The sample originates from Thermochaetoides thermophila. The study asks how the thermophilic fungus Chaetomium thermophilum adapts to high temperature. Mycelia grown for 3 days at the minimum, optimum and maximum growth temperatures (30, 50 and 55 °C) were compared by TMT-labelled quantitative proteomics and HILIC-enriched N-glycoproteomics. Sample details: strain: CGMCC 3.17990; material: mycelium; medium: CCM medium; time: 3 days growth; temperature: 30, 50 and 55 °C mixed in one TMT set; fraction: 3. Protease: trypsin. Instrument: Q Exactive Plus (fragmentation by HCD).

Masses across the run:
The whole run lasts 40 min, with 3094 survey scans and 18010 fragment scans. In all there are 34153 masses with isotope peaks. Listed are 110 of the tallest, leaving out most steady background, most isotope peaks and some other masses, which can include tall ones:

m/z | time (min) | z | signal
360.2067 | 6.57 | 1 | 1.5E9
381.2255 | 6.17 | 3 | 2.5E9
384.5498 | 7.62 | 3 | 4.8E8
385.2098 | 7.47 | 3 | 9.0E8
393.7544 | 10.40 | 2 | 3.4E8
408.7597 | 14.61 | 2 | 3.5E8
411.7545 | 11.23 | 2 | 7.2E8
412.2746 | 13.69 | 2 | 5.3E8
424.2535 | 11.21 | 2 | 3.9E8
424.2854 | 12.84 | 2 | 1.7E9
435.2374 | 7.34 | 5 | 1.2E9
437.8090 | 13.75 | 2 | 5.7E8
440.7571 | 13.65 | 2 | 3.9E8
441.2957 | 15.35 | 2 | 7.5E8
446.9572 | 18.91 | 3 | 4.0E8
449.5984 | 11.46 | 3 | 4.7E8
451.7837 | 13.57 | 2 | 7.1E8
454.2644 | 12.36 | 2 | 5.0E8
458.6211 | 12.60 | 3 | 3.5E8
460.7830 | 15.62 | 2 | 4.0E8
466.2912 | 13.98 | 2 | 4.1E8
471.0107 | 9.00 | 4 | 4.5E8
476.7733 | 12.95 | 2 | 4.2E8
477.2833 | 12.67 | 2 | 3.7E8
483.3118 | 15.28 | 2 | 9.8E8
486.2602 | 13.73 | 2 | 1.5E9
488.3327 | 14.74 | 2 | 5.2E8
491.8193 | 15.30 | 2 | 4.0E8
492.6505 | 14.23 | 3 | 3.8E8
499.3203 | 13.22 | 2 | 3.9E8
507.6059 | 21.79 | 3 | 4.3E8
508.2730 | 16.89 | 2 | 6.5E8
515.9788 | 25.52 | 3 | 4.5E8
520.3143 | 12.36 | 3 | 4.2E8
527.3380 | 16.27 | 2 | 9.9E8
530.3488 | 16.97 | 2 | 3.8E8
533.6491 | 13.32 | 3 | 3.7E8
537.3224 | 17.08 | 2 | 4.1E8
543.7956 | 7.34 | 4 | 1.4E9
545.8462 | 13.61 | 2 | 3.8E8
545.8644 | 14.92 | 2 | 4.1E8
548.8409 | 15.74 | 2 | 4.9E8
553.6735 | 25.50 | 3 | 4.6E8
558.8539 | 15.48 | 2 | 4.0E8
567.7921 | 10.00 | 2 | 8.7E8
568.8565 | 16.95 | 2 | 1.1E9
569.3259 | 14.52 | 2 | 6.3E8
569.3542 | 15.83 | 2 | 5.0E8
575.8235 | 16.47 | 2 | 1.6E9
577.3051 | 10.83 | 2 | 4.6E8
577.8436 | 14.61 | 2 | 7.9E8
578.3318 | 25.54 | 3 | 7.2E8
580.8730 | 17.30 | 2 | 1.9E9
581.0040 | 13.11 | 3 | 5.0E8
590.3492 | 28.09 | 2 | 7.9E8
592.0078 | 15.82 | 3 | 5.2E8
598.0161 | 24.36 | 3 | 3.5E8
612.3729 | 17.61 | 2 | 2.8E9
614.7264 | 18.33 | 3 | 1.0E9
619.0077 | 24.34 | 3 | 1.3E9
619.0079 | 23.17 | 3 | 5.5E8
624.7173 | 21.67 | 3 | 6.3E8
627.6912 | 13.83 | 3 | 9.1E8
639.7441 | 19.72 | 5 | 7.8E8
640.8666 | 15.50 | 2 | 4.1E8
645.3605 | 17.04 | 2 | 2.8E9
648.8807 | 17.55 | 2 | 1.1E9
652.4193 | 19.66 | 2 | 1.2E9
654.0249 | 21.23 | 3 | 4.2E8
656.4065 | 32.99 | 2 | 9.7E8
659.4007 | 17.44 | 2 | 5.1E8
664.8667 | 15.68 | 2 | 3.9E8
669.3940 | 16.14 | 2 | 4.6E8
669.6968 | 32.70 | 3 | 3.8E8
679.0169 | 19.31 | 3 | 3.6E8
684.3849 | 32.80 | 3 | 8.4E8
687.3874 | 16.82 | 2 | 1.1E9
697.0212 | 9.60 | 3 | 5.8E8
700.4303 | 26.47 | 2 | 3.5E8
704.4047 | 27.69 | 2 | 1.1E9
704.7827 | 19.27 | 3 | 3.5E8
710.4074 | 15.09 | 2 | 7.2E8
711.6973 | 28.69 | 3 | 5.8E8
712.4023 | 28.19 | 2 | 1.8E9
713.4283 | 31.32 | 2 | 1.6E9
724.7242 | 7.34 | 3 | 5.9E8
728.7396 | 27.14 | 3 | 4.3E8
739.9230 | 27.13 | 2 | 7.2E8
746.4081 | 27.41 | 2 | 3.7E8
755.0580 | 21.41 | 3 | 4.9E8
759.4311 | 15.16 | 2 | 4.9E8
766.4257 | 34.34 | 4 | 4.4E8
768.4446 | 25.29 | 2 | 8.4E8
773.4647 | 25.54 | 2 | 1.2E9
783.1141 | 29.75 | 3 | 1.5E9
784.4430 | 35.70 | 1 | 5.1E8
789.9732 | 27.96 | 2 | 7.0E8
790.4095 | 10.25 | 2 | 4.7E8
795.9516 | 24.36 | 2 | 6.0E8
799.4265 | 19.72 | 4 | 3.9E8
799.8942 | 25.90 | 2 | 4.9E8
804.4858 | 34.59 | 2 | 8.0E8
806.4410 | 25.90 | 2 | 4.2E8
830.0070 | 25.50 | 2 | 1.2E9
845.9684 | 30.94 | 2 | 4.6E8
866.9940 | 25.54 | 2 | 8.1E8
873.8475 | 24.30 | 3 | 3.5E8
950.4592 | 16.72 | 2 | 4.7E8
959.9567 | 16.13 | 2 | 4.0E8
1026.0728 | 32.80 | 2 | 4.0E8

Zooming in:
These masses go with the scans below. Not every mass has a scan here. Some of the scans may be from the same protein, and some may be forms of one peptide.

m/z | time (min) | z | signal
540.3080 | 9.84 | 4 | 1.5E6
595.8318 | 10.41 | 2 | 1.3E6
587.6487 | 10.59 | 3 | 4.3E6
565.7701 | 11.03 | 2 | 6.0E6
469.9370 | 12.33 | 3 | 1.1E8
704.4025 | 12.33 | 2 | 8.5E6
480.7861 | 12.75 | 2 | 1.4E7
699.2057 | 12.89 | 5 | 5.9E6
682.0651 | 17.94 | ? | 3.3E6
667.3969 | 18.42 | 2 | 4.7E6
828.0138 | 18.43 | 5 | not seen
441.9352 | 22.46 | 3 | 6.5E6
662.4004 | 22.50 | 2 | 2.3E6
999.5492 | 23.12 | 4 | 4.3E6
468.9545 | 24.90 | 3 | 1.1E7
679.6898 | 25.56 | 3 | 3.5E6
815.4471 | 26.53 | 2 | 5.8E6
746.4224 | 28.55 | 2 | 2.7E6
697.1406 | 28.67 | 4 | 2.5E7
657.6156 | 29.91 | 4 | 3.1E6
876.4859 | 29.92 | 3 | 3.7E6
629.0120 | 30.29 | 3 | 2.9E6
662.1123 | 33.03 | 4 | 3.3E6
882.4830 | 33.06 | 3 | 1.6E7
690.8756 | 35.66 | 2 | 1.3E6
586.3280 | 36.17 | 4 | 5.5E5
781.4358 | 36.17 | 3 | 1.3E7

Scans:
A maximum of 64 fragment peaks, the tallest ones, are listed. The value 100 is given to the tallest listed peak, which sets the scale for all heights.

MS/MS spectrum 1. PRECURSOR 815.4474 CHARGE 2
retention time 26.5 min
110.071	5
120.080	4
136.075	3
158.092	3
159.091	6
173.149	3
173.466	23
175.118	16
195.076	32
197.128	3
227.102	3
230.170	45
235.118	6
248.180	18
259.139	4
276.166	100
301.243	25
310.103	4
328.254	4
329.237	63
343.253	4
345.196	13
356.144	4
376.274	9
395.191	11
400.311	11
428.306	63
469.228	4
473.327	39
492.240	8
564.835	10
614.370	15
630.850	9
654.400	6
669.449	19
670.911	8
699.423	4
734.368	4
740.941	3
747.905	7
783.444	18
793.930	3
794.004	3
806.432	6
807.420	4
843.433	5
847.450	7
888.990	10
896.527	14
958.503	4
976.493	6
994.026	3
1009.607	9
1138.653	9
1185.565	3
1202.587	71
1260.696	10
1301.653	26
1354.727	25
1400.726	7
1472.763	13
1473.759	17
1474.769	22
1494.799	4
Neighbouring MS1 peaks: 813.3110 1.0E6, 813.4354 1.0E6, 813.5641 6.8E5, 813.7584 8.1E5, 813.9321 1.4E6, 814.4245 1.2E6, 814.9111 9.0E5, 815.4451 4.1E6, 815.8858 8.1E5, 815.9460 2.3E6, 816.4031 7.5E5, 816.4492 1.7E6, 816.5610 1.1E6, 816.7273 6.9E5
Possible peptides:
1) [+229.1629]-VVPEELLQ[+0.9840]TDTR | 99%
Matched peaks: y1 +R 175.118; y2 +T 276.166; y4 +TD 492.240; y6 +LQ[+0.9840] 734.368; y7 +L 847.450; y8 +E 976.493; y10 +PE 1202.587; y11 +V 1301.653; b1 +[+229.1629]-V 329.237; b2 +V 428.306; b4 +PE 654.400; b5 +E 783.444; b6 +L 896.527; b7 +L 1009.607; b8 +Q[+0.9840] 1138.653; b10 +TD 1354.727; y1-NH3 158.092; y2-NH3 259.139; y10-NH3 1185.565; a1 301.243; a2 400.311; internal VP 197.128; internal PE 227.102; internal PEE 356.144; internal PEEL 469.228; whole tag 230.170

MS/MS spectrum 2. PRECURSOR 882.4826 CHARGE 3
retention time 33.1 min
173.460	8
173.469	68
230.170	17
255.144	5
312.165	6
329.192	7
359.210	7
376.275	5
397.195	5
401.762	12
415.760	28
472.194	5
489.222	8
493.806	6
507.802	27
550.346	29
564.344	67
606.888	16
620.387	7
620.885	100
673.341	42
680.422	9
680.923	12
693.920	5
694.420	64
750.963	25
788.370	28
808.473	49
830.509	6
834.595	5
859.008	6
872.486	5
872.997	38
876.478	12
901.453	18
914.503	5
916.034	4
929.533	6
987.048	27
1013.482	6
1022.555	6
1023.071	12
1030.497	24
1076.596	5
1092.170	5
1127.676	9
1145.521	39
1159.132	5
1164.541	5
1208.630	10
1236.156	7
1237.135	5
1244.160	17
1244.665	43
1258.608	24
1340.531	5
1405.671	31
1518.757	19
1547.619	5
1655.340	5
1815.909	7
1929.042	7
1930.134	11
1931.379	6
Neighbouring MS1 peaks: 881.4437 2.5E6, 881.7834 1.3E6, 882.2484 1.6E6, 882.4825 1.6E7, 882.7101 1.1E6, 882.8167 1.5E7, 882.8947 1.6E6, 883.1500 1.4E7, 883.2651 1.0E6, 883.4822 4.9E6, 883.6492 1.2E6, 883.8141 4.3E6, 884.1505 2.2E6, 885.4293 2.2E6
Possible peptides:
1) [+229.1629]-ENK[+229.1629]PSIIFIDEIDALC[+57.0215]GPR | 99%
Matched peaks: y3 +GPR 329.192; y4 +C[+57.0215] 489.222; y6 +AL 673.341; y7 +D 788.370; y8 +I 901.453; y9 +E 1030.497; y10 +D 1145.521; y11 +I 1258.608; y12 +F 1405.671; y13 +I 1518.757; y16 +PSI 1815.909; b1 +[+229.1629]-E 359.210; b3 +NK[+229.1629] 830.509; b3++ 415.760; b5++ +PS 507.802; b6 +I 1127.676; b6++ 564.344; b7++ +I 620.885; b8++ +F 694.420; b9++ +I 750.963; b10++ +D 808.473; b11++ +E 872.997; b12++ +I 929.533; b13++ +D 987.048; b14++ +A 1022.555; b16++ +LC[+57.0215] 1159.132; b18++ +GP 1236.156; y2-NH3 255.144; y3-NH3 312.165; y4-NH3 472.194; y9-NH3 1013.482; prec-H2O+++ 876.478; whole tag 230.170

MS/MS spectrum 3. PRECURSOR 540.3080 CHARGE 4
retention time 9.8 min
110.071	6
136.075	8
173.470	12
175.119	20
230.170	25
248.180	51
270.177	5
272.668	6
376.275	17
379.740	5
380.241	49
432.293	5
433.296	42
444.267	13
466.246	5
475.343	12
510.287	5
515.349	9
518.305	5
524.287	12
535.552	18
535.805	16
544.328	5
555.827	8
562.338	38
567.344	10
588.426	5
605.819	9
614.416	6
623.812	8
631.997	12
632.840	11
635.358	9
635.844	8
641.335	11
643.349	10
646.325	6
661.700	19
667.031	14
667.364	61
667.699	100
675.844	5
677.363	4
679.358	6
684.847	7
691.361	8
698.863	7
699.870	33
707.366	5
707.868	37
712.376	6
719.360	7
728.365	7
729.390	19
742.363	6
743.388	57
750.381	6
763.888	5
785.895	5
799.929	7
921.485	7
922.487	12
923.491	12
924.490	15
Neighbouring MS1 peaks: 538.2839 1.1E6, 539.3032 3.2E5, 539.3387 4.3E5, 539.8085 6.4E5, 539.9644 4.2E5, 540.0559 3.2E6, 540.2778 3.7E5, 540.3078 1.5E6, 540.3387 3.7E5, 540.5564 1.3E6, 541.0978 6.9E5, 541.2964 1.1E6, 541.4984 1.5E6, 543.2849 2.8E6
Possible peptides:
1) [+229.1629]-K[+229.1629]GDQC[+57.0215]YASSAVK[+229.1629]R picked at isotope +1 | 99%
Matched peaks: y1 +R 175.119; y8++ 555.827; y9++ +C[+57.0215] 635.844; y10++ +Q 699.870; y12++ +GD 785.895; b3++ +[+229.1629]-K[+229.1629]GD 380.241; b4++ +Q 444.267; b5++ +C[+57.0215] 524.287; b6++ +Y 605.819; b7++ +A 641.335; b8++ +S 684.847; b9++ +S 728.365; b10++ +A 763.888; b12+++ +VK[+229.1629] 661.700; y2-NH3 515.349; y3-NH3 614.416; y10-NH3++ 691.361; b8-H2O++ 675.844; b9-H2O++ 719.360; prec-H2O++++ 535.552; prec-NH3++++ 535.805; Imm-Y 136.075; whole tag 230.170

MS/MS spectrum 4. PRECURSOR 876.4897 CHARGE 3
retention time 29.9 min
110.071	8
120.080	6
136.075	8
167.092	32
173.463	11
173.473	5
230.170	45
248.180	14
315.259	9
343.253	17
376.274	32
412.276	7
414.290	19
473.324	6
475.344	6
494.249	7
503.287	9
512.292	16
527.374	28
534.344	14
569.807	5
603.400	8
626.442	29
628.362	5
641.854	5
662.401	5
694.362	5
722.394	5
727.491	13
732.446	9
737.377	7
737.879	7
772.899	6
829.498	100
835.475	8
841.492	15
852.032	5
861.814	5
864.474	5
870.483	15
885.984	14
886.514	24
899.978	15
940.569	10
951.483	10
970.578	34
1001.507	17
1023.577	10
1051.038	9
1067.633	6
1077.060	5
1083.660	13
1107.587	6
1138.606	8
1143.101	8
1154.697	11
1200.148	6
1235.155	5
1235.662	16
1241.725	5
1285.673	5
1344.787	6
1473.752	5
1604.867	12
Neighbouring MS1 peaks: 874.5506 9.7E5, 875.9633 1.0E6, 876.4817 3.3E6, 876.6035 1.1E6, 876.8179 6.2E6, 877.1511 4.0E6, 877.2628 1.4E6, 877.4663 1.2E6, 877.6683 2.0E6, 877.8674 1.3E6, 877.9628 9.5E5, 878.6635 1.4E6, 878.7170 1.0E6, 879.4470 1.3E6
Possible peptides:
1) [+229.1629]-LALVTGGEIASTFDH[+57.0215]PEQVK[+229.1629] | 90%
Matched peaks: y1 +K[+229.1629] 376.274; y2 +V 475.344; y3 +Q 603.400; y4 +E 732.446; y5 +P 829.498; y6 +H[+57.0215] 1023.577; y6++ 512.292; y7 +D 1138.606; y7++ 569.807; y8 +F 1285.673; y10 +ST 1473.752; y10++ 737.377; y11++ +A 772.899; y16++ 1001.507; y17++ +V 1051.038; y18++ +L 1107.587; y19++ +A 1143.101; b1 +[+229.1629]-L 343.253; b2 +A 414.290; b3 +L 527.374; b4 +V 626.442; b5 +T 727.491; b8 +GGE 970.578; b9 +I 1083.660; b10 +A 1154.697; b11 +S 1241.725; b14 +TFD 1604.867; b15++ +H[+57.0215] 899.978; b18++ +PEQ 1077.060; y6-H2O++ 503.287; a1 315.259; prec-H2O+++ 870.483; Imm-H 110.071; Imm-F 120.080; whole tag 230.170; y10++ isotope 737.879

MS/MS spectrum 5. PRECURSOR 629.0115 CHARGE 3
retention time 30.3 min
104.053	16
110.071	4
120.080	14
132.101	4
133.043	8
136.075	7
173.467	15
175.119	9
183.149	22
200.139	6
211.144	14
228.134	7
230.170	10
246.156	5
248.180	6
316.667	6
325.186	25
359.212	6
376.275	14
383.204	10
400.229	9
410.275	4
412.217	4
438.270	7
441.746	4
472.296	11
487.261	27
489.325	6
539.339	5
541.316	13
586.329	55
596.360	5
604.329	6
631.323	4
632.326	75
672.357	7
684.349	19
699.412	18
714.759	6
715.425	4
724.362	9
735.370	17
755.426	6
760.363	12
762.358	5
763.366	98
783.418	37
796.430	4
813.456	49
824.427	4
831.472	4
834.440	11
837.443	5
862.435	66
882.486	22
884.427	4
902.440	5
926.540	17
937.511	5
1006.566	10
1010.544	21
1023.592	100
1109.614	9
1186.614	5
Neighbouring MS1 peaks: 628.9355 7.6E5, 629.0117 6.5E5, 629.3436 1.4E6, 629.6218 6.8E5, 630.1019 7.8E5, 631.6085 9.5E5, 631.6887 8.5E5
Possible peptides:
1) [+229.1629]-ELC[+57.0215]MVPLNIVSPQR | 99%
Matched peaks: y1 +R 175.119; y3 +PQ 400.229; y4 +S 487.261; y5 +V 586.329; y6 +I 699.412; y7 +N 813.456; y8 +L 926.540; y9 +P 1023.592; b1 +[+229.1629]-E 359.212; b2 +L 472.296; b3 +C[+57.0215] 632.326; b4 +M 763.366; b5 +V 862.435; b8 +PLN 1186.614; y3-NH3 383.204; y7-NH3 796.430; y9-NH3 1006.566; a3 604.329; a4 735.370; a5 834.440; internal PL-CO 183.149; internal LN-CO 200.139; internal PL 211.144; internal LN 228.134; internal PLN 325.186; internal VSPQ 412.217; internal PLNI 438.270; Imm-M 104.053; Imm-C(cam) 133.043; whole tag 230.170

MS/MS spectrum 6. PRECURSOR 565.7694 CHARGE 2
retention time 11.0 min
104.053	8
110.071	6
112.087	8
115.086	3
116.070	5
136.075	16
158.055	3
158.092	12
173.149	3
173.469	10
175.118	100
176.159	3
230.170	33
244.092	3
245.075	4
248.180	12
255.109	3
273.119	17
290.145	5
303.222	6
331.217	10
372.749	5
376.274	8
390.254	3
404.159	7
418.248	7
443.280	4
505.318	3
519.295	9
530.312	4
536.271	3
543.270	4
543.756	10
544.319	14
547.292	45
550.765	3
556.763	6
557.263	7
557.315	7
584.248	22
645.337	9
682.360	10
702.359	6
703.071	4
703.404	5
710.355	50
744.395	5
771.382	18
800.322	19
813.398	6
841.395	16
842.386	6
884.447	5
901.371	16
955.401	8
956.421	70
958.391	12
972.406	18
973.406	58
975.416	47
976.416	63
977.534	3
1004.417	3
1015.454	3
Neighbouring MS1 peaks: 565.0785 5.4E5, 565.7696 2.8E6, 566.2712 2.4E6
Possible peptides:
1) [+229.1629]-TSEYMDR | 99%
Matched peaks: y1 +R 175.118; y2 +D 290.145; y4 +YM 584.248; y6 +SE 800.322; b1 +[+229.1629]-T 331.217; b2 +S 418.248; b3 +E 547.292; b4 +Y 710.355; b5 +M 841.395; b6 +D 956.421; y1-NH3 158.092; y2-NH3 273.119; y3-NH3 404.159; a1 303.222; a2 390.254; a3 519.295; a4 682.360; a5 813.398; prec-H2O++ 556.763; Imm-M 104.053; Imm-R-NH3 112.087; Imm-Y 136.075; whole tag 230.170; prec-H2O++ isotope 557.263

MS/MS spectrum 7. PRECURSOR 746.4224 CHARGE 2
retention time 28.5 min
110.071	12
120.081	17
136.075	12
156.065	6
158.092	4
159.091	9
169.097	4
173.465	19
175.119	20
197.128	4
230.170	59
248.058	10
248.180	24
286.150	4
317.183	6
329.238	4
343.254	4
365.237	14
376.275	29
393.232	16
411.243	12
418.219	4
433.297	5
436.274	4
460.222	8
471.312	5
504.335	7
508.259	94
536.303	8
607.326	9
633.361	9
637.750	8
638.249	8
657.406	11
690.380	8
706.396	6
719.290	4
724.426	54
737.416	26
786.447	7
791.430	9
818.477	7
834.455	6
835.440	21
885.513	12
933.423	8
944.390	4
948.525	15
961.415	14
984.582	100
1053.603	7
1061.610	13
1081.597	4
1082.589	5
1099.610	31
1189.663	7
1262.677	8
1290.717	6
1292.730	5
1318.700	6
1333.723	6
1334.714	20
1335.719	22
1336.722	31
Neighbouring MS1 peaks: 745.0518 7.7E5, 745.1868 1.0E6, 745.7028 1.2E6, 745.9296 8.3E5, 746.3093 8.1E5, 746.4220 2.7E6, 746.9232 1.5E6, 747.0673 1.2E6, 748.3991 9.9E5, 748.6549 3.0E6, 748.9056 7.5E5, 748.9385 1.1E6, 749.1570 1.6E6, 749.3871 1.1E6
Possible peptides:
1) [+229.1629]-YN[+0.9840]VVEILQQR | 99%
Matched peaks: y1 +R 175.119; y5 657.406; y6 +E 786.447; y7 +V 885.513; y8 +V 984.582; y9 +N[+0.9840] 1099.610; b1 +[+229.1629]-Y 393.232; b2 +N[+0.9840] 508.259; b3 +V 607.326; b4 +V 706.396; b5 +E 835.440; b6 +I 948.525; b7 +L 1061.610; b8 +Q 1189.663; y1-NH3 158.092; y2-NH3 286.150; y9-H2O 1081.597; y9-NH3 1082.589; a1 365.237; prec-H2O++ 737.416; Imm-Y 136.075; whole tag 230.170

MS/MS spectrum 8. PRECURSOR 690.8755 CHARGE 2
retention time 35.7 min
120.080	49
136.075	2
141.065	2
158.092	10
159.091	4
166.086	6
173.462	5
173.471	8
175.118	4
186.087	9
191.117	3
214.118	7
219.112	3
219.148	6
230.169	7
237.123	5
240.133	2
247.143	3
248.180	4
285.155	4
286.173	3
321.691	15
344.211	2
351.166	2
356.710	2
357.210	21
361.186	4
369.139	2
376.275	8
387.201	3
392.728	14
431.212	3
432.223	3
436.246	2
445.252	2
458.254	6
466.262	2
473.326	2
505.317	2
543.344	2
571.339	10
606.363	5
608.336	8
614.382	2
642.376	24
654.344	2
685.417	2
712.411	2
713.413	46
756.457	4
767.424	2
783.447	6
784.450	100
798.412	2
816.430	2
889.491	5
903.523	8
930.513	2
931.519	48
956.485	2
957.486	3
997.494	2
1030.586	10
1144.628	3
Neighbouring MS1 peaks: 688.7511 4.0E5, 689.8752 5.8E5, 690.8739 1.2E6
Possible peptides:
1) [+229.1629]-NNLAAAFVNAF | 99%
Matched peaks: y1 +F 166.086; y2 +A 237.123; y3 +N 351.166; b1 +[+229.1629]-N 344.211; b2 +N 458.254; b3 +L 571.339; b4 +A 642.376; b5 +A 713.413; b6 +A 784.450; b7 +F 931.519; b8 +V 1030.586; b9 +N 1144.628; y2-H2O 219.112; y4-H2O 432.223; b6-NH3 767.424; a3 543.344; a4 614.382; a5 685.417; a6 756.457; a7 903.523; internal NA-CO 158.092; internal NA 186.087; internal VN 214.118; internal FV-CO 219.148; internal FV 247.143; internal VNA 285.155; internal FVN 361.186; Imm-F 120.080; whole tag 230.169

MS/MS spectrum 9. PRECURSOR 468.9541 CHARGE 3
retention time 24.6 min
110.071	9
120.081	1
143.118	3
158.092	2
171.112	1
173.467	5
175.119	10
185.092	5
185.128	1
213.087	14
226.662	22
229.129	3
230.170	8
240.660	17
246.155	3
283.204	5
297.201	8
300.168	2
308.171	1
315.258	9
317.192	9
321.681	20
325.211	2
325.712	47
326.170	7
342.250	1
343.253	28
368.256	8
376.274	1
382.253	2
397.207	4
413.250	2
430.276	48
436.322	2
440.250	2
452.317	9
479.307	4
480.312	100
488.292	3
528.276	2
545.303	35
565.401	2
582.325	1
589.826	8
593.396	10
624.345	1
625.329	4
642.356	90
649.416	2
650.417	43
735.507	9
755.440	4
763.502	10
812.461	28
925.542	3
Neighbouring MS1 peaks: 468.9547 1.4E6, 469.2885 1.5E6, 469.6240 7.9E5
Possible peptides:
1) [+229.1629]-IHIGLPDLAAR | 99%
Matched peaks: y1 +R 175.119; y2 +A 246.155; y3 +A 317.192; y4 +L 430.276; y5 +D 545.303; y6 +P 642.356; y6++ 321.681; y7 +L 755.440; y8 +G 812.461; y9 +I 925.542; b1 +[+229.1629]-I 343.253; b2 +H 480.312; b2++ 240.660; b3 +I 593.396; b3++ 297.201; b4 +G 650.417; b4++ 325.712; b5 +L 763.502; b5++ 382.253; b7++ +PD 488.292; y1-NH3 158.092; y2-NH3 229.129; y3-NH3 300.168; y4-NH3 413.250; y5-NH3 528.276; y6-H2O 624.345; y6-NH3 625.329; a1 315.258; a2 452.317; a3 565.401; a5 735.507; internal IG-CO 143.118; internal IG 171.112; internal PD-CO 185.092; internal LA 185.128; internal PD 213.087; internal HIG 308.171; internal LPD 326.170; internal PDLA 397.207; Imm-H 110.071; whole tag 230.170

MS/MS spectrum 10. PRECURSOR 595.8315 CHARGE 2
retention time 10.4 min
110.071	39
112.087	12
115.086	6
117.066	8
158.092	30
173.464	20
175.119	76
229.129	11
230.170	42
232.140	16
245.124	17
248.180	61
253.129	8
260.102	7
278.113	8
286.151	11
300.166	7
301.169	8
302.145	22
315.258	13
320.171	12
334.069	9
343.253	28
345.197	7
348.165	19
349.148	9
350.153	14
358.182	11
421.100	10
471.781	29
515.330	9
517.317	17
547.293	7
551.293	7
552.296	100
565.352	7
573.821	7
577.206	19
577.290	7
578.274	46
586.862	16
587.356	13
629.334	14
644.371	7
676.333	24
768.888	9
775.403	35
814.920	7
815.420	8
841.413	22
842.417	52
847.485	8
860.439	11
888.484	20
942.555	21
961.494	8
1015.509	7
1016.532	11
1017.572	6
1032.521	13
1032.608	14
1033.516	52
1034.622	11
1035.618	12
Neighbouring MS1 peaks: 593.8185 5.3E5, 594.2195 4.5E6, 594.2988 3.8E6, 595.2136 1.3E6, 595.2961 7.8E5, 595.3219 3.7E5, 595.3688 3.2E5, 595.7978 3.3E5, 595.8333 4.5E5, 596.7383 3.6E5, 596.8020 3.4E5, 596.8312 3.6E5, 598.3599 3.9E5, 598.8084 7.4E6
Possible peptides:
1) [+229.1629]-TSEEVIQR | 99%
Matched peaks: y1 +R 175.119; y4 +VIQ 515.330; y5 +E 644.371; y7 +SE 860.439; b3 +[+229.1629]-TSE 547.293; b4 +E 676.333; b5 +V 775.403; b6 +I 888.484; y1-NH3 158.092; y2-NH3 286.151; Imm-R-NH3 112.087; whole tag 230.170

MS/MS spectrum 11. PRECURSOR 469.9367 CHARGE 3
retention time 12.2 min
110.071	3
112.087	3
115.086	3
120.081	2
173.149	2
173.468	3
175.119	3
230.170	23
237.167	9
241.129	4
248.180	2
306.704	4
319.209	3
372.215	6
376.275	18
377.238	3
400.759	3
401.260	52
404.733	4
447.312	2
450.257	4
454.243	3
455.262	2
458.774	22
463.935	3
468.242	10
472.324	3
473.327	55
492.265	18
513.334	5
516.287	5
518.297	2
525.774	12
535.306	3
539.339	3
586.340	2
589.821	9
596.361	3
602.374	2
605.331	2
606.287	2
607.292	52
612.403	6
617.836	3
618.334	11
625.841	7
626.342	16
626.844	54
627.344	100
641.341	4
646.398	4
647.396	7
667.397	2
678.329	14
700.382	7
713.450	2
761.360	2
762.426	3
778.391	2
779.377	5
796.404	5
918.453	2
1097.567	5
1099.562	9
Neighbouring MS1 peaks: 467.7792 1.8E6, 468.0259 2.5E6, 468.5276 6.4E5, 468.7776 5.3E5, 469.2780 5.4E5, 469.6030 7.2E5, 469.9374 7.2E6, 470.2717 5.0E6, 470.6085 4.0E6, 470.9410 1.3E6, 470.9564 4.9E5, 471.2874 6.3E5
Possible peptides:
1) [+229.1629]-FDDATRPK[+229.1629] | 99%
Matched peaks: y1 +K[+229.1629] 376.275; y2 +P 473.327; y2++ 237.167; y5++ +ATR 401.260; y6++ +D 458.774; y7++ +D 516.287; b1 +[+229.1629]-F 377.238; b2 +D 492.265; b3 +D 607.292; b4 +A 678.329; b5 +T 779.377; b6++ +R 468.242; y3-NH3 612.403; y3-NH3++ 306.704; y4-NH3 713.450; y6-NH3++ 450.257; b5-H2O 761.360; b6-NH3 918.453; prec-H2O+++ 463.935; Imm-R-NH3 112.087; Imm-F 120.081; whole tag 230.170

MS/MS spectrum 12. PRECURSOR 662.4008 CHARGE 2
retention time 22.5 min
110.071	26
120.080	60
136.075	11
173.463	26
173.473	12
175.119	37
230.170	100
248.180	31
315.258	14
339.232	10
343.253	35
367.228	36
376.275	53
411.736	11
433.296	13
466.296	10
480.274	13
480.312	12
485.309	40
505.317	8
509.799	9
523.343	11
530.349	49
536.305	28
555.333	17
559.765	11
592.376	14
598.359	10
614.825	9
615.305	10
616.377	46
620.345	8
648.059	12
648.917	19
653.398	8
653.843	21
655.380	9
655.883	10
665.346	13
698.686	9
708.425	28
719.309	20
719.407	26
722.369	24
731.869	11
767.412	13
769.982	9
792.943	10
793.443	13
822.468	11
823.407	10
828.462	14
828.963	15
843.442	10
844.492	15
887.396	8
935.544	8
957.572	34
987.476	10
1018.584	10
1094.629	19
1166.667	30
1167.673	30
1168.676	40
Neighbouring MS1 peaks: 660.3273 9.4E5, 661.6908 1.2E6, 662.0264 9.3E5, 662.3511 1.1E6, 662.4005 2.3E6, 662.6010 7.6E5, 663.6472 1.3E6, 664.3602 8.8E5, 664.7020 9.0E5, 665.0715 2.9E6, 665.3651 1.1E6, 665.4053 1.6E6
Possible peptides:
1) [+229.1629]-HLLDNLTLR | 99%
Matched peaks: y1 +R 175.119; y5 616.377; y7 +LD 844.492; y8 +L 957.572; b1 +[+229.1629]-H 367.228; b2 +L 480.312; b4 +LD 708.425; b5 +N 822.468; b5++ 411.736; b6 +L 935.544; y4-NH3 485.309; y5-H2O 598.359; b7-H2O 1018.584; b7-H2O++ 509.799; a1 339.232; prec-H2O++ 653.398; Imm-H 110.071; whole tag 230.170

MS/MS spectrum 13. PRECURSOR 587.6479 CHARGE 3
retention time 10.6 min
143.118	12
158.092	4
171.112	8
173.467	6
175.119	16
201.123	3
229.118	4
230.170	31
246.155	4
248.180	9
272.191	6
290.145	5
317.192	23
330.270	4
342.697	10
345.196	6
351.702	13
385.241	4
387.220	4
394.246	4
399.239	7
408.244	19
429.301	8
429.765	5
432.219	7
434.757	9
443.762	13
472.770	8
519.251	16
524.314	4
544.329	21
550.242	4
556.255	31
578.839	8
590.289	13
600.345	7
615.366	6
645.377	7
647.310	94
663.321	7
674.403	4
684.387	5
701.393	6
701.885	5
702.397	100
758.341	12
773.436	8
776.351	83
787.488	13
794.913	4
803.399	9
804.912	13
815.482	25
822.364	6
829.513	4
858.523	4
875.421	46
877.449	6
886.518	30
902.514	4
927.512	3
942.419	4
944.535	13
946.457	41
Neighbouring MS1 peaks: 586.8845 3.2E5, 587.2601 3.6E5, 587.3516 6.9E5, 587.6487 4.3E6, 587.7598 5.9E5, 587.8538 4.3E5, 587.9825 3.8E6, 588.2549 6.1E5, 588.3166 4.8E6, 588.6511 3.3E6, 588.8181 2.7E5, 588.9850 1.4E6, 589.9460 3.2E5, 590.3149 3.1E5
Possible peptides:
1) K[+229.1629]ADTGIAVEGASDAAR | 98%
Matched peaks: y1 +R 175.119; y2 +A 246.155; y3 +A 317.192; y4 +D 432.219; y5 +S 519.251; y6 +A 590.289; y7 +G 647.310; y8 +E 776.351; y9 +V 875.421; y10 +A 946.457; b2 +K[+229.1629]A 429.301; b3 +D 544.329; b4 +T 645.377; b5 +G 702.397; b5++ 351.702; b6 +I 815.482; b6++ 408.244; b7 +A 886.518; b7++ 443.762; y1-NH3 158.092; y8-H2O 758.341; b5-H2O 684.387; b5-H2O++ 342.697; b6-H2O++ 399.239; b7-H2O++ 434.757; a1 330.270; a5 674.403; a6 787.488; a7 858.523; internal GI-CO 143.118; internal GI 171.112; internal VE-CO 201.123; internal VE 229.118; whole tag 230.170

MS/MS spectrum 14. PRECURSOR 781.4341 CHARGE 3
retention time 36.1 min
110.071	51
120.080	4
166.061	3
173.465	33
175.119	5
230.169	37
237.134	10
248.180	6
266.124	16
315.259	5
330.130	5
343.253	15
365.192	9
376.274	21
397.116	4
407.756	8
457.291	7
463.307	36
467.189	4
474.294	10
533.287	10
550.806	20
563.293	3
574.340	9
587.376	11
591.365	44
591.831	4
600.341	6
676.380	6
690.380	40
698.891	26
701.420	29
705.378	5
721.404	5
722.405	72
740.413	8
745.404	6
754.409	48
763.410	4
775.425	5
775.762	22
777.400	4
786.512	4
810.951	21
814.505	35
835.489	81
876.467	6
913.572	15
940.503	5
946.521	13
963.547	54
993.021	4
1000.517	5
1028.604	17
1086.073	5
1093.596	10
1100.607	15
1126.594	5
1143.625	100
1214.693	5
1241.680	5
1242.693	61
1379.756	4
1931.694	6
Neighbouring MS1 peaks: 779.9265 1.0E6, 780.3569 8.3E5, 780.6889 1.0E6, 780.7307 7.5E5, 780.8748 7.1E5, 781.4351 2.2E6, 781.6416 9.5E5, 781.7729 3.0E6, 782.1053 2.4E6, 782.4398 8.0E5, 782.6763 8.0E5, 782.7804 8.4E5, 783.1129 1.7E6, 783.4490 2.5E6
Possible peptides:
1) [+229.1629]-IMLNLVDDVHQLMQSK[+229.1629] | 99%
Matched peaks: y1 +K[+229.1629] 376.274; y2 +S 463.307; y3 +Q 591.365; y4 +M 722.405; y5 +L 835.489; y6 +Q 963.547; y7 +H 1100.607; y7++ 550.806; y8++ +V 600.341; y15++ 1000.517; b1 +[+229.1629]-I 343.253; b2 +M 474.294; b3 +L 587.376; b4 +N 701.420; b5 +L 814.505; b6 +V 913.572; b7 +D 1028.604; b8 +D 1143.625; b9 +V 1242.693; b10 +H 1379.756; b10++ 690.380; b11++ +Q 754.409; b12++ +L 810.951; b13++ +M 876.467; b14++ +Q 940.503; y3-NH3 574.340; y4-NH3 705.378; y6-NH3 946.521; y8-NH3++ 591.831; b8-NH3 1126.594; b11-H2O++ 745.404; a1 315.259; a5 786.512; a9 1214.693; prec-H2O+++ 775.425; prec-NH3+++ 775.762; internal VH 237.134; internal HQ 266.124; internal VDD 330.130; internal VHQ 365.192; internal DDVH 467.189; Imm-H 110.071; whole tag 230.169

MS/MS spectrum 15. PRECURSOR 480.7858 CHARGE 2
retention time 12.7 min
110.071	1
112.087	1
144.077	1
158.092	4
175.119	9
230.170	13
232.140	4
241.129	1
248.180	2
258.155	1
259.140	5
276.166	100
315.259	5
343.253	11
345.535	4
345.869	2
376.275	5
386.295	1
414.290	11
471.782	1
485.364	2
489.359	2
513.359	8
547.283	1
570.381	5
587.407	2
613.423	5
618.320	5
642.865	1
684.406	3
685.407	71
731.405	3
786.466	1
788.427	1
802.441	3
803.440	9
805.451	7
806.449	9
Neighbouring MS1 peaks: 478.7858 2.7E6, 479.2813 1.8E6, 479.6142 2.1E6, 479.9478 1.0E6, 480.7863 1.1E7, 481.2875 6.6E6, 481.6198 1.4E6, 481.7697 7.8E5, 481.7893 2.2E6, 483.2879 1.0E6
Possible peptides:
1) [+229.1629]-LAVGDTR | 99%
Matched peaks: y1 +R 175.119; y2 +T 276.166; y5 +VGD 547.283; y6 +A 618.320; b1 +[+229.1629]-L 343.253; b2 +A 414.290; b3 +V 513.359; b4 +G 570.381; b5 +D 685.407; y1-NH3 158.092; y2-H2O 258.155; y2-NH3 259.140; a1 315.259; a2 386.295; a3 485.364; prec-H2O++ 471.782; Imm-R-NH3 112.087; whole tag 230.170

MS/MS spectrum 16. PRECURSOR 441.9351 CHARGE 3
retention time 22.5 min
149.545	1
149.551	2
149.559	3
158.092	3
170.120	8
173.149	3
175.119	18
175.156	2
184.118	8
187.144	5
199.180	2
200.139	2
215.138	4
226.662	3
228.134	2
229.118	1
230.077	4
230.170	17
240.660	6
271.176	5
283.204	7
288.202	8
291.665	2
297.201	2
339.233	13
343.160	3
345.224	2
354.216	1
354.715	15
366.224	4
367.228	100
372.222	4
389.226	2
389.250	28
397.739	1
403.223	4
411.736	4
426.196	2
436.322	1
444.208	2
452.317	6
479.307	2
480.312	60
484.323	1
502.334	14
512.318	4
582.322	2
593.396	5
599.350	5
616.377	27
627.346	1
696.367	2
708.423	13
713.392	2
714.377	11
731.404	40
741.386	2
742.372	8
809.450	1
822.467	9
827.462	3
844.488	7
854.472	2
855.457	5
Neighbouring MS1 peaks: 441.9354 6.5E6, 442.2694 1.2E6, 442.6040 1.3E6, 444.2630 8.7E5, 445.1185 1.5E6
Same neutral mass as scan 12, in a different charge state and at about the same time. Recurring here: that scan's b1, b2, b4, b5, b5++, y1, y5 and y7.
Possible peptides:
1) [+229.1629]-HLLDNLTLR | 99%
Matched peaks: y1 +R 175.119; y2 +L 288.202; y3 +T 389.250; y4 +L 502.334; y5 +N 616.377; y6 +D 731.404; y7 +L 844.488; b1 +[+229.1629]-H 367.228; b1++ 184.118; b2 +L 480.312; b2++ 240.660; b3 +L 593.396; b3++ 297.201; b4 +D 708.423; b4++ 354.715; b5 +N 822.467; b5++ 411.736; y1-NH3 158.092; y2-NH3 271.176; y3-NH3 372.222; y4-H2O 484.323; y5-NH3 599.350; y6-H2O 713.392; y6-NH3 714.377; y7-NH3 827.462; b5-NH3++ 403.223; a1 339.233; a2 452.317; internal LT-CO 187.144; internal NL-CO 200.139; internal LT 215.138; internal NL 228.134; internal LD 229.118; internal DN 230.077; internal LDN 343.160; internal DNLT 444.208; whole tag 230.170

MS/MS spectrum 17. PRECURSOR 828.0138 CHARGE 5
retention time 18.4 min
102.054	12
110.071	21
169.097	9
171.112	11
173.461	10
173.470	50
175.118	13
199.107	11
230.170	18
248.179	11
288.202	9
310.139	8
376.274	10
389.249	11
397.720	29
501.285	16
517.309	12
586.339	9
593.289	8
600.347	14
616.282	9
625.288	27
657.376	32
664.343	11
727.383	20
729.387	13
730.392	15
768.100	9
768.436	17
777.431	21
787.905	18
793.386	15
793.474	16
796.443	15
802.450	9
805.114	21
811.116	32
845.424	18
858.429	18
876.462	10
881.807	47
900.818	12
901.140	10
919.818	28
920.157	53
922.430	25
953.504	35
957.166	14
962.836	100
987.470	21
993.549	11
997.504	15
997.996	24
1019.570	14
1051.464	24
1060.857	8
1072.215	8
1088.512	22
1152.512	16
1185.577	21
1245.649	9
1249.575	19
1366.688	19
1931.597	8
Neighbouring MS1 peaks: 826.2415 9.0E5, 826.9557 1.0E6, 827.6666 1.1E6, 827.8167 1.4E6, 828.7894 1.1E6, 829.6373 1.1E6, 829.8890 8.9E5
Possible peptides:
1) [+229.1629]-DAGLAHVPSRPEDDK[+229.1629]LGITPDGGEPTEEEM[+15.9949]QTLR picked at isotope +1 | 99%
Matched peaks: y1 +R 175.118; y2 +L 288.202; y3 +T 389.249; y4 +Q 517.309; y5 +M[+15.9949] 664.343; y6 +E 793.386; y7 +E 922.430; y8 +E 1051.464; y9 +T 1152.512; y10 +P 1249.575; y10++ 625.288; b4 586.339; b5 +A 657.376; b6++ +H 397.720; b12++ 730.392; b13++ +D 787.905; b14++ +D 845.424; b18+++ 777.431; b19+++ +T 811.116; b21+++ +PD 881.807; b22+++ +G 900.818; b23+++ +G 919.818; b24+++ +E 962.836; y5-CH4SO 600.347; y6-CH4SO 729.387; y7-CH4SO 858.429; y8-CH4SO 987.470; y9-CH4SO 1088.512; y10-CH4SO 1185.577; y10-CH4SO++ 593.289; y10-H2O++ 616.282; internal GL 171.112; internal TP 199.107; Imm-E 102.054; Imm-H 110.071; whole tag 230.170; b23+++ isotope 920.157

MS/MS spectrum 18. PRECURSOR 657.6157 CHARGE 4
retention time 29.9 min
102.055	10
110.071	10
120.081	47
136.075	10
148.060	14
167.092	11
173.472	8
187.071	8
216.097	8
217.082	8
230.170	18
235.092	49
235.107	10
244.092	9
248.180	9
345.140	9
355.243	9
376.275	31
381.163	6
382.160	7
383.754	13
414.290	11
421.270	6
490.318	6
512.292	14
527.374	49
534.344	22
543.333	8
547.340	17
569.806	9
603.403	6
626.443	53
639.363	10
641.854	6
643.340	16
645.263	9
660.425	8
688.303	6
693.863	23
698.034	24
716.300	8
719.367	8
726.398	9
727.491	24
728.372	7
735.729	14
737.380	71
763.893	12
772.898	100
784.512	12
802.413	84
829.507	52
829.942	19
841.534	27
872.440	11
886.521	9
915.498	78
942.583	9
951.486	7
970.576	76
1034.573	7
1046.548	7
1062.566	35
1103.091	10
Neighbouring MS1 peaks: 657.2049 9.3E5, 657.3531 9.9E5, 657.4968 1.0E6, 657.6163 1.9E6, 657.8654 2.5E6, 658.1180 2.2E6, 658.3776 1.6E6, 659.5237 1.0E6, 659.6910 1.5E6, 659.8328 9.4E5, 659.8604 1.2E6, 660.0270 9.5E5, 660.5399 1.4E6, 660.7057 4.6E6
Same neutral mass as scan 4, at another charge and at about the same time. Recurring here: that scan's b5, b8, y1, y3, y6++, y7++, y10++ and y11++.
Possible peptides:
1) [+229.1629]-LALVTGGEIASTFDH[+57.0215]PEQVK[+229.1629] | 65%
2) [+229.1629]-LALVTGGEIASTFDHPE[+57.0215]QVK[+229.1629] | 5%
3) another sequence or form | 30%
Same sequence; the site is what is uncertain.
Matched peaks (first sequence): y1 +K[+229.1629] 376.275; y3 +QV 603.403; y6++ +H[+57.0215]PE 512.292; y7++ +D 569.806; y8++ +F 643.340; y9++ +T 693.863; y10++ +S 737.380; y11++ +A 772.898; b2 +[+229.1629]-LA 414.290; b3 +L 527.374; b4 +V 626.443; b5 +T 727.491; b6 +G 784.512; b7 +G 841.534; b8 +E 970.576; y10-H2O++ 728.372; y11-H2O++ 763.893; a8 942.583; internal GE 187.071; internal TGG 216.097; internal GGE 244.092; internal TGGE 345.140; Imm-E 102.055; Imm-H 110.071; Imm-F 120.081; whole tag 230.170

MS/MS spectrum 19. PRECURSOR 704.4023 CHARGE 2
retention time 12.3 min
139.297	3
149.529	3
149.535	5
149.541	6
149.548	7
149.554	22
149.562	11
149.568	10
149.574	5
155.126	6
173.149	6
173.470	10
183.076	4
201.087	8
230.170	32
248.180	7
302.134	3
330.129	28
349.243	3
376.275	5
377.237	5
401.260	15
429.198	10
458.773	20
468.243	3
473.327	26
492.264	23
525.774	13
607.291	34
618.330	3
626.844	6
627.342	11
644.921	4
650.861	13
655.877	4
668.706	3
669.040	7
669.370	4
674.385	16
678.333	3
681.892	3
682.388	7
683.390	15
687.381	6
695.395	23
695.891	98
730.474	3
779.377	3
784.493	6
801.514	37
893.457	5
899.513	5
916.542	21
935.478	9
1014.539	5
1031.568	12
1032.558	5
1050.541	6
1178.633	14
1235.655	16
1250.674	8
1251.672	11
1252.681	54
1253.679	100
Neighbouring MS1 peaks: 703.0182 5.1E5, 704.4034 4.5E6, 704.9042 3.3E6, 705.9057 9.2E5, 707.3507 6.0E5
Same neutral mass as scan 11, in a different charge state and at about the same time. Recurring here: that scan's b3, b4, b5, b6++, y1, y2, y5++ and y6++.
Possible peptides:
1) [+229.1629]-FDDATRPK[+229.1629] | 99%
Matched peaks: y1 +K[+229.1629] 376.275; y2 +P 473.327; y4 +TR 730.474; y5 +A 801.514; y5++ 401.260; y6 +D 916.542; y6++ 458.773; y7 +D 1031.568; b1 +[+229.1629]-F 377.237; b2 +D 492.264; b3 +D 607.291; b4 +A 678.333; b5 +T 779.377; b6 +R 935.478; b6++ 468.243; y5-NH3 784.493; y6-NH3 899.513; a1 349.243; prec-H2O++ 695.395; prec-NH3++ 695.891; whole tag 230.170

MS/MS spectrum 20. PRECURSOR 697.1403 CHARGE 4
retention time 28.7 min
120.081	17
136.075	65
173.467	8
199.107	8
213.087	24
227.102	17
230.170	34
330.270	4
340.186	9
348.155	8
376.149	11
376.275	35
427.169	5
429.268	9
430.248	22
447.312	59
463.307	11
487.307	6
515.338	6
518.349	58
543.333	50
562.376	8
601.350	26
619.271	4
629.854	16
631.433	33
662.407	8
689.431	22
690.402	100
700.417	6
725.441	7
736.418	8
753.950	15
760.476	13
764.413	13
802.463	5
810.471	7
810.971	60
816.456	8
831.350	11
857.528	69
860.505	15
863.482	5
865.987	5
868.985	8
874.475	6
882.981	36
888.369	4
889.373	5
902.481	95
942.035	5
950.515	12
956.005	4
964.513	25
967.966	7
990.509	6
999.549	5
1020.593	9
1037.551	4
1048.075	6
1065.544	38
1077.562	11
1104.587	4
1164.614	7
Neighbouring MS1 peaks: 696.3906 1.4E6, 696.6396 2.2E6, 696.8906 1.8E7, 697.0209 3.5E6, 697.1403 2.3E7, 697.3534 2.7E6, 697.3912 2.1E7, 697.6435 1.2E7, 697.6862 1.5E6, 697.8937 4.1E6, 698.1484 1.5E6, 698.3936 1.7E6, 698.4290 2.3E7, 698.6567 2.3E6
Possible peptides: no reliable match

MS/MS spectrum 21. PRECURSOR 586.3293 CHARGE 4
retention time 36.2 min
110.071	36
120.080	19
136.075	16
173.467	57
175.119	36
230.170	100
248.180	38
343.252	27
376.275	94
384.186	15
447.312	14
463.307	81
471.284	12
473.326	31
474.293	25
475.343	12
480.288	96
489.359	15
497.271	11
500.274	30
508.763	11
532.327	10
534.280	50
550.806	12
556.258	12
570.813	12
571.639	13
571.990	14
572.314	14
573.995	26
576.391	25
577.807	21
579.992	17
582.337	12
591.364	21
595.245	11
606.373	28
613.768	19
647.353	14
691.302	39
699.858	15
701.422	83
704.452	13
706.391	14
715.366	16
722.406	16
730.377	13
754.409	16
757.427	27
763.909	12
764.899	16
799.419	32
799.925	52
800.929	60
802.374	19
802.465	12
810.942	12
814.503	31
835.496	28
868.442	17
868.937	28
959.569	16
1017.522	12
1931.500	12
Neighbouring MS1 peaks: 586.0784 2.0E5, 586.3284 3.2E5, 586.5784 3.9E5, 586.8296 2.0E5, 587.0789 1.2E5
The same neutral mass as scan 14, at another charge and at about the same time. Recurring here: scan 14's b5, b11++, y1, y2, y3, y4, y5 and y7++.
Possible peptides:
1) [+229.1629]-IMLNLVDDVHQLMQSK[+229.1629] | 99%
Matched peaks: y1 +K[+229.1629] 376.275; y2 +S 463.307; y3 +Q 591.364; y4 +M 722.406; y5 +L 835.496; y7++ +HQ 550.806; y10++ +DDV 715.366; y11++ +V 764.899; b1 +[+229.1629]-I 343.252; b2 +M 474.293; b4 +LN 701.422; b5 +L 814.503; b11++ 754.409; Imm-H 110.071; whole tag 230.170

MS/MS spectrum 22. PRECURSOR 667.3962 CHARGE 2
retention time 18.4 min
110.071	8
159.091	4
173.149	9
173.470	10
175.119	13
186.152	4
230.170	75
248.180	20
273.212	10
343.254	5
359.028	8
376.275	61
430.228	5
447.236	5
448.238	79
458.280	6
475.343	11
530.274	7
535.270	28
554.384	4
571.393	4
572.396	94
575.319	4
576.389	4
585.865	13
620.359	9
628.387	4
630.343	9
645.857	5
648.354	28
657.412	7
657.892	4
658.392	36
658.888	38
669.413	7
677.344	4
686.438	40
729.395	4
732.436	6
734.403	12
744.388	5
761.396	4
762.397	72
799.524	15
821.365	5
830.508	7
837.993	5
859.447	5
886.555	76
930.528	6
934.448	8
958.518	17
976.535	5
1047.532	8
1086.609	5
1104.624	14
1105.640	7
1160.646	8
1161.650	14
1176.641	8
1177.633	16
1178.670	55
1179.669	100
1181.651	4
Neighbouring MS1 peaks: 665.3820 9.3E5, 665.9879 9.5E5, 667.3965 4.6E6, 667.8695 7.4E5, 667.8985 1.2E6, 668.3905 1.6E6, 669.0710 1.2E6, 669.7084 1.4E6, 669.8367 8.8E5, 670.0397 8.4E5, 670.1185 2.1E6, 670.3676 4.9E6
Possible peptides:
1) [+229.1629]-W[+31.9898]SLNPVK[+229.1629] | 90%
Matched peaks: y1 +K[+229.1629] 376.275; y2 +V 475.343; y3 +P 572.396; y4 +N 686.438; y5 +L 799.524; y6 +S 886.555; b1 +[+229.1629]-W[+31.9898] 448.238; b2 +S 535.270; b3 +L 648.354; b4 +N 762.397; b5 +P 859.447; b6 +V 958.518; y3-H2O 554.384; y4-NH3 669.413; b3-H2O 630.343; b4-H2O 744.388; a3 620.359; a4 734.403; a6 930.528; prec-H2O++ 658.392; prec-NH3++ 658.888; Imm-W 159.091; whole tag 230.170

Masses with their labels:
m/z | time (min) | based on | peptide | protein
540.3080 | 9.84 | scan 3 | [+229.1629]-K[+229.1629]GDQC[+57.0215]YASSAVK[+229.1629]R picked at isotope +1 | Plasma membrane ATPase (G0S027)
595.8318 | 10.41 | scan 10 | [+229.1629]-TSEEVIQR | Plasma membrane ATPase (G0S027)
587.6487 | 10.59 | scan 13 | K[+229.1629]ADTGIAVEGASDAAR | Plasma membrane ATPase (G0S027)
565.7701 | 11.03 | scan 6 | [+229.1629]-TSEYMDR | vesicle-fusing ATPase (G0S2U5)
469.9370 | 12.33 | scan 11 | [+229.1629]-FDDATRPK[+229.1629] | Peptide transporter-like protein (G0SE47)
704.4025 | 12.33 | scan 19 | [+229.1629]-FDDATRPK[+229.1629] | Peptide transporter-like protein (G0SE47)
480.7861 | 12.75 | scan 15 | [+229.1629]-LAVGDTR | vesicle-fusing ATPase (G0S2U5)
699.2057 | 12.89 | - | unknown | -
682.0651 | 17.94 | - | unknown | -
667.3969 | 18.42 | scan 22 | [+229.1629]-W[+31.9898]SLNPVK[+229.1629] | Peptide transporter-like protein (G0SE47)
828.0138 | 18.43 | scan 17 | [+229.1629]-DAGLAHVPSRPEDDK[+229.1629]LGITPDGGEPTEEEM[+15.9949]QTLR picked at isotope +1 | Peptide transporter-like protein (G0SE47)
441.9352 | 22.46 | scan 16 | [+229.1629]-HLLDNLTLR | DNA-directed RNA polymerase subunit (G0SCU7)
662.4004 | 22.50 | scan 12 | [+229.1629]-HLLDNLTLR | DNA-directed RNA polymerase subunit (G0SCU7)
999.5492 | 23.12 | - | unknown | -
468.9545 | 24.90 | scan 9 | [+229.1629]-IHIGLPDLAAR | vesicle-fusing ATPase (G0S2U5)
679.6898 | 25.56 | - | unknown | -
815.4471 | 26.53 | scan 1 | [+229.1629]-VVPEELLQ[+0.9840]TDTR | Plasma membrane ATPase (G0S027)
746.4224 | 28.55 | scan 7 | [+229.1629]-YN[+0.9840]VVEILQQR | Plasma membrane ATPase (G0S027)
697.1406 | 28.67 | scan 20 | unknown | -
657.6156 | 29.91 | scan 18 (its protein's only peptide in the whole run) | [+229.1629]-LALVTGGEIASTFDH[+57.0215]PEQVK[+229.1629] (uncertain) | T-complex protein 1 subunit beta (G0RXS5), if the peptide is right (rests on one peptide)
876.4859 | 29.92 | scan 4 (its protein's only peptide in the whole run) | [+229.1629]-LALVTGGEIASTFDH[+57.0215]PEQVK[+229.1629] | T-complex protein 1 subunit beta (G0RXS5) (rests on one peptide)
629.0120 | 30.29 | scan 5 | [+229.1629]-ELC[+57.0215]MVPLNIVSPQR | DNA-directed RNA polymerase subunit (G0SCU7)
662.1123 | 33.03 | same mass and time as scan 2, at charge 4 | [+229.1629]-ENK[+229.1629]PSIIFIDEIDALC[+57.0215]GPR | vesicle-fusing ATPase (G0S2U5)
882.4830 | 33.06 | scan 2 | [+229.1629]-ENK[+229.1629]PSIIFIDEIDALC[+57.0215]GPR | vesicle-fusing ATPase (G0S2U5)
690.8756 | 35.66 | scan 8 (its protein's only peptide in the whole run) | [+229.1629]-NNLAAAFVNAF | 26S proteasome regulatory subunit RPN1 (G0S5K9) (rests on one peptide)
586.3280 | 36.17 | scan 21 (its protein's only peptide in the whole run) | [+229.1629]-IMLNLVDDVHQLMQSK[+229.1629] | PCI domain-containing protein (G0RY95) (rests on one peptide)
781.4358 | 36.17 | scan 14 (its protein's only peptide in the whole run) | [+229.1629]-IMLNLVDDVHQLMQSK[+229.1629] | PCI domain-containing protein (G0RY95) (rests on one peptide)

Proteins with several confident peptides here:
- Scans 1, 3, 7, 10 and 13: 5 peptides of Plasma membrane ATPase (CTHT_0008510, G0S027, Chaetomium thermophilum). These scans cover residues 71-82, 86-93, 238-250, 613-622 and 641-656 of its 917 residues.
- Scans 2, 6, 9 and 15: 4 peptides of vesicle-fusing ATPase (CTHT_0018520, G0S2U5, Chaetomium thermophilum). These scans cover residues 60-66, 225-243, 296-306 and 312-318 of its 437 residues.
- Scans 5, 12 and 16: 2 peptides of DNA-directed RNA polymerase subunit (CTHT_0058480, G0SCU7, Chaetomium thermophilum). These scans cover residues 518-531 and 1287-1295 of its 1756 residues.
- Scans 11, 17, 19 and 22: 3 peptides of Peptide transporter-like protein (CTHT_0062400, G0SE47, Chaetomium thermophilum). These scans cover residues 22-55, 317-323 and 342-349 of its 606 residues.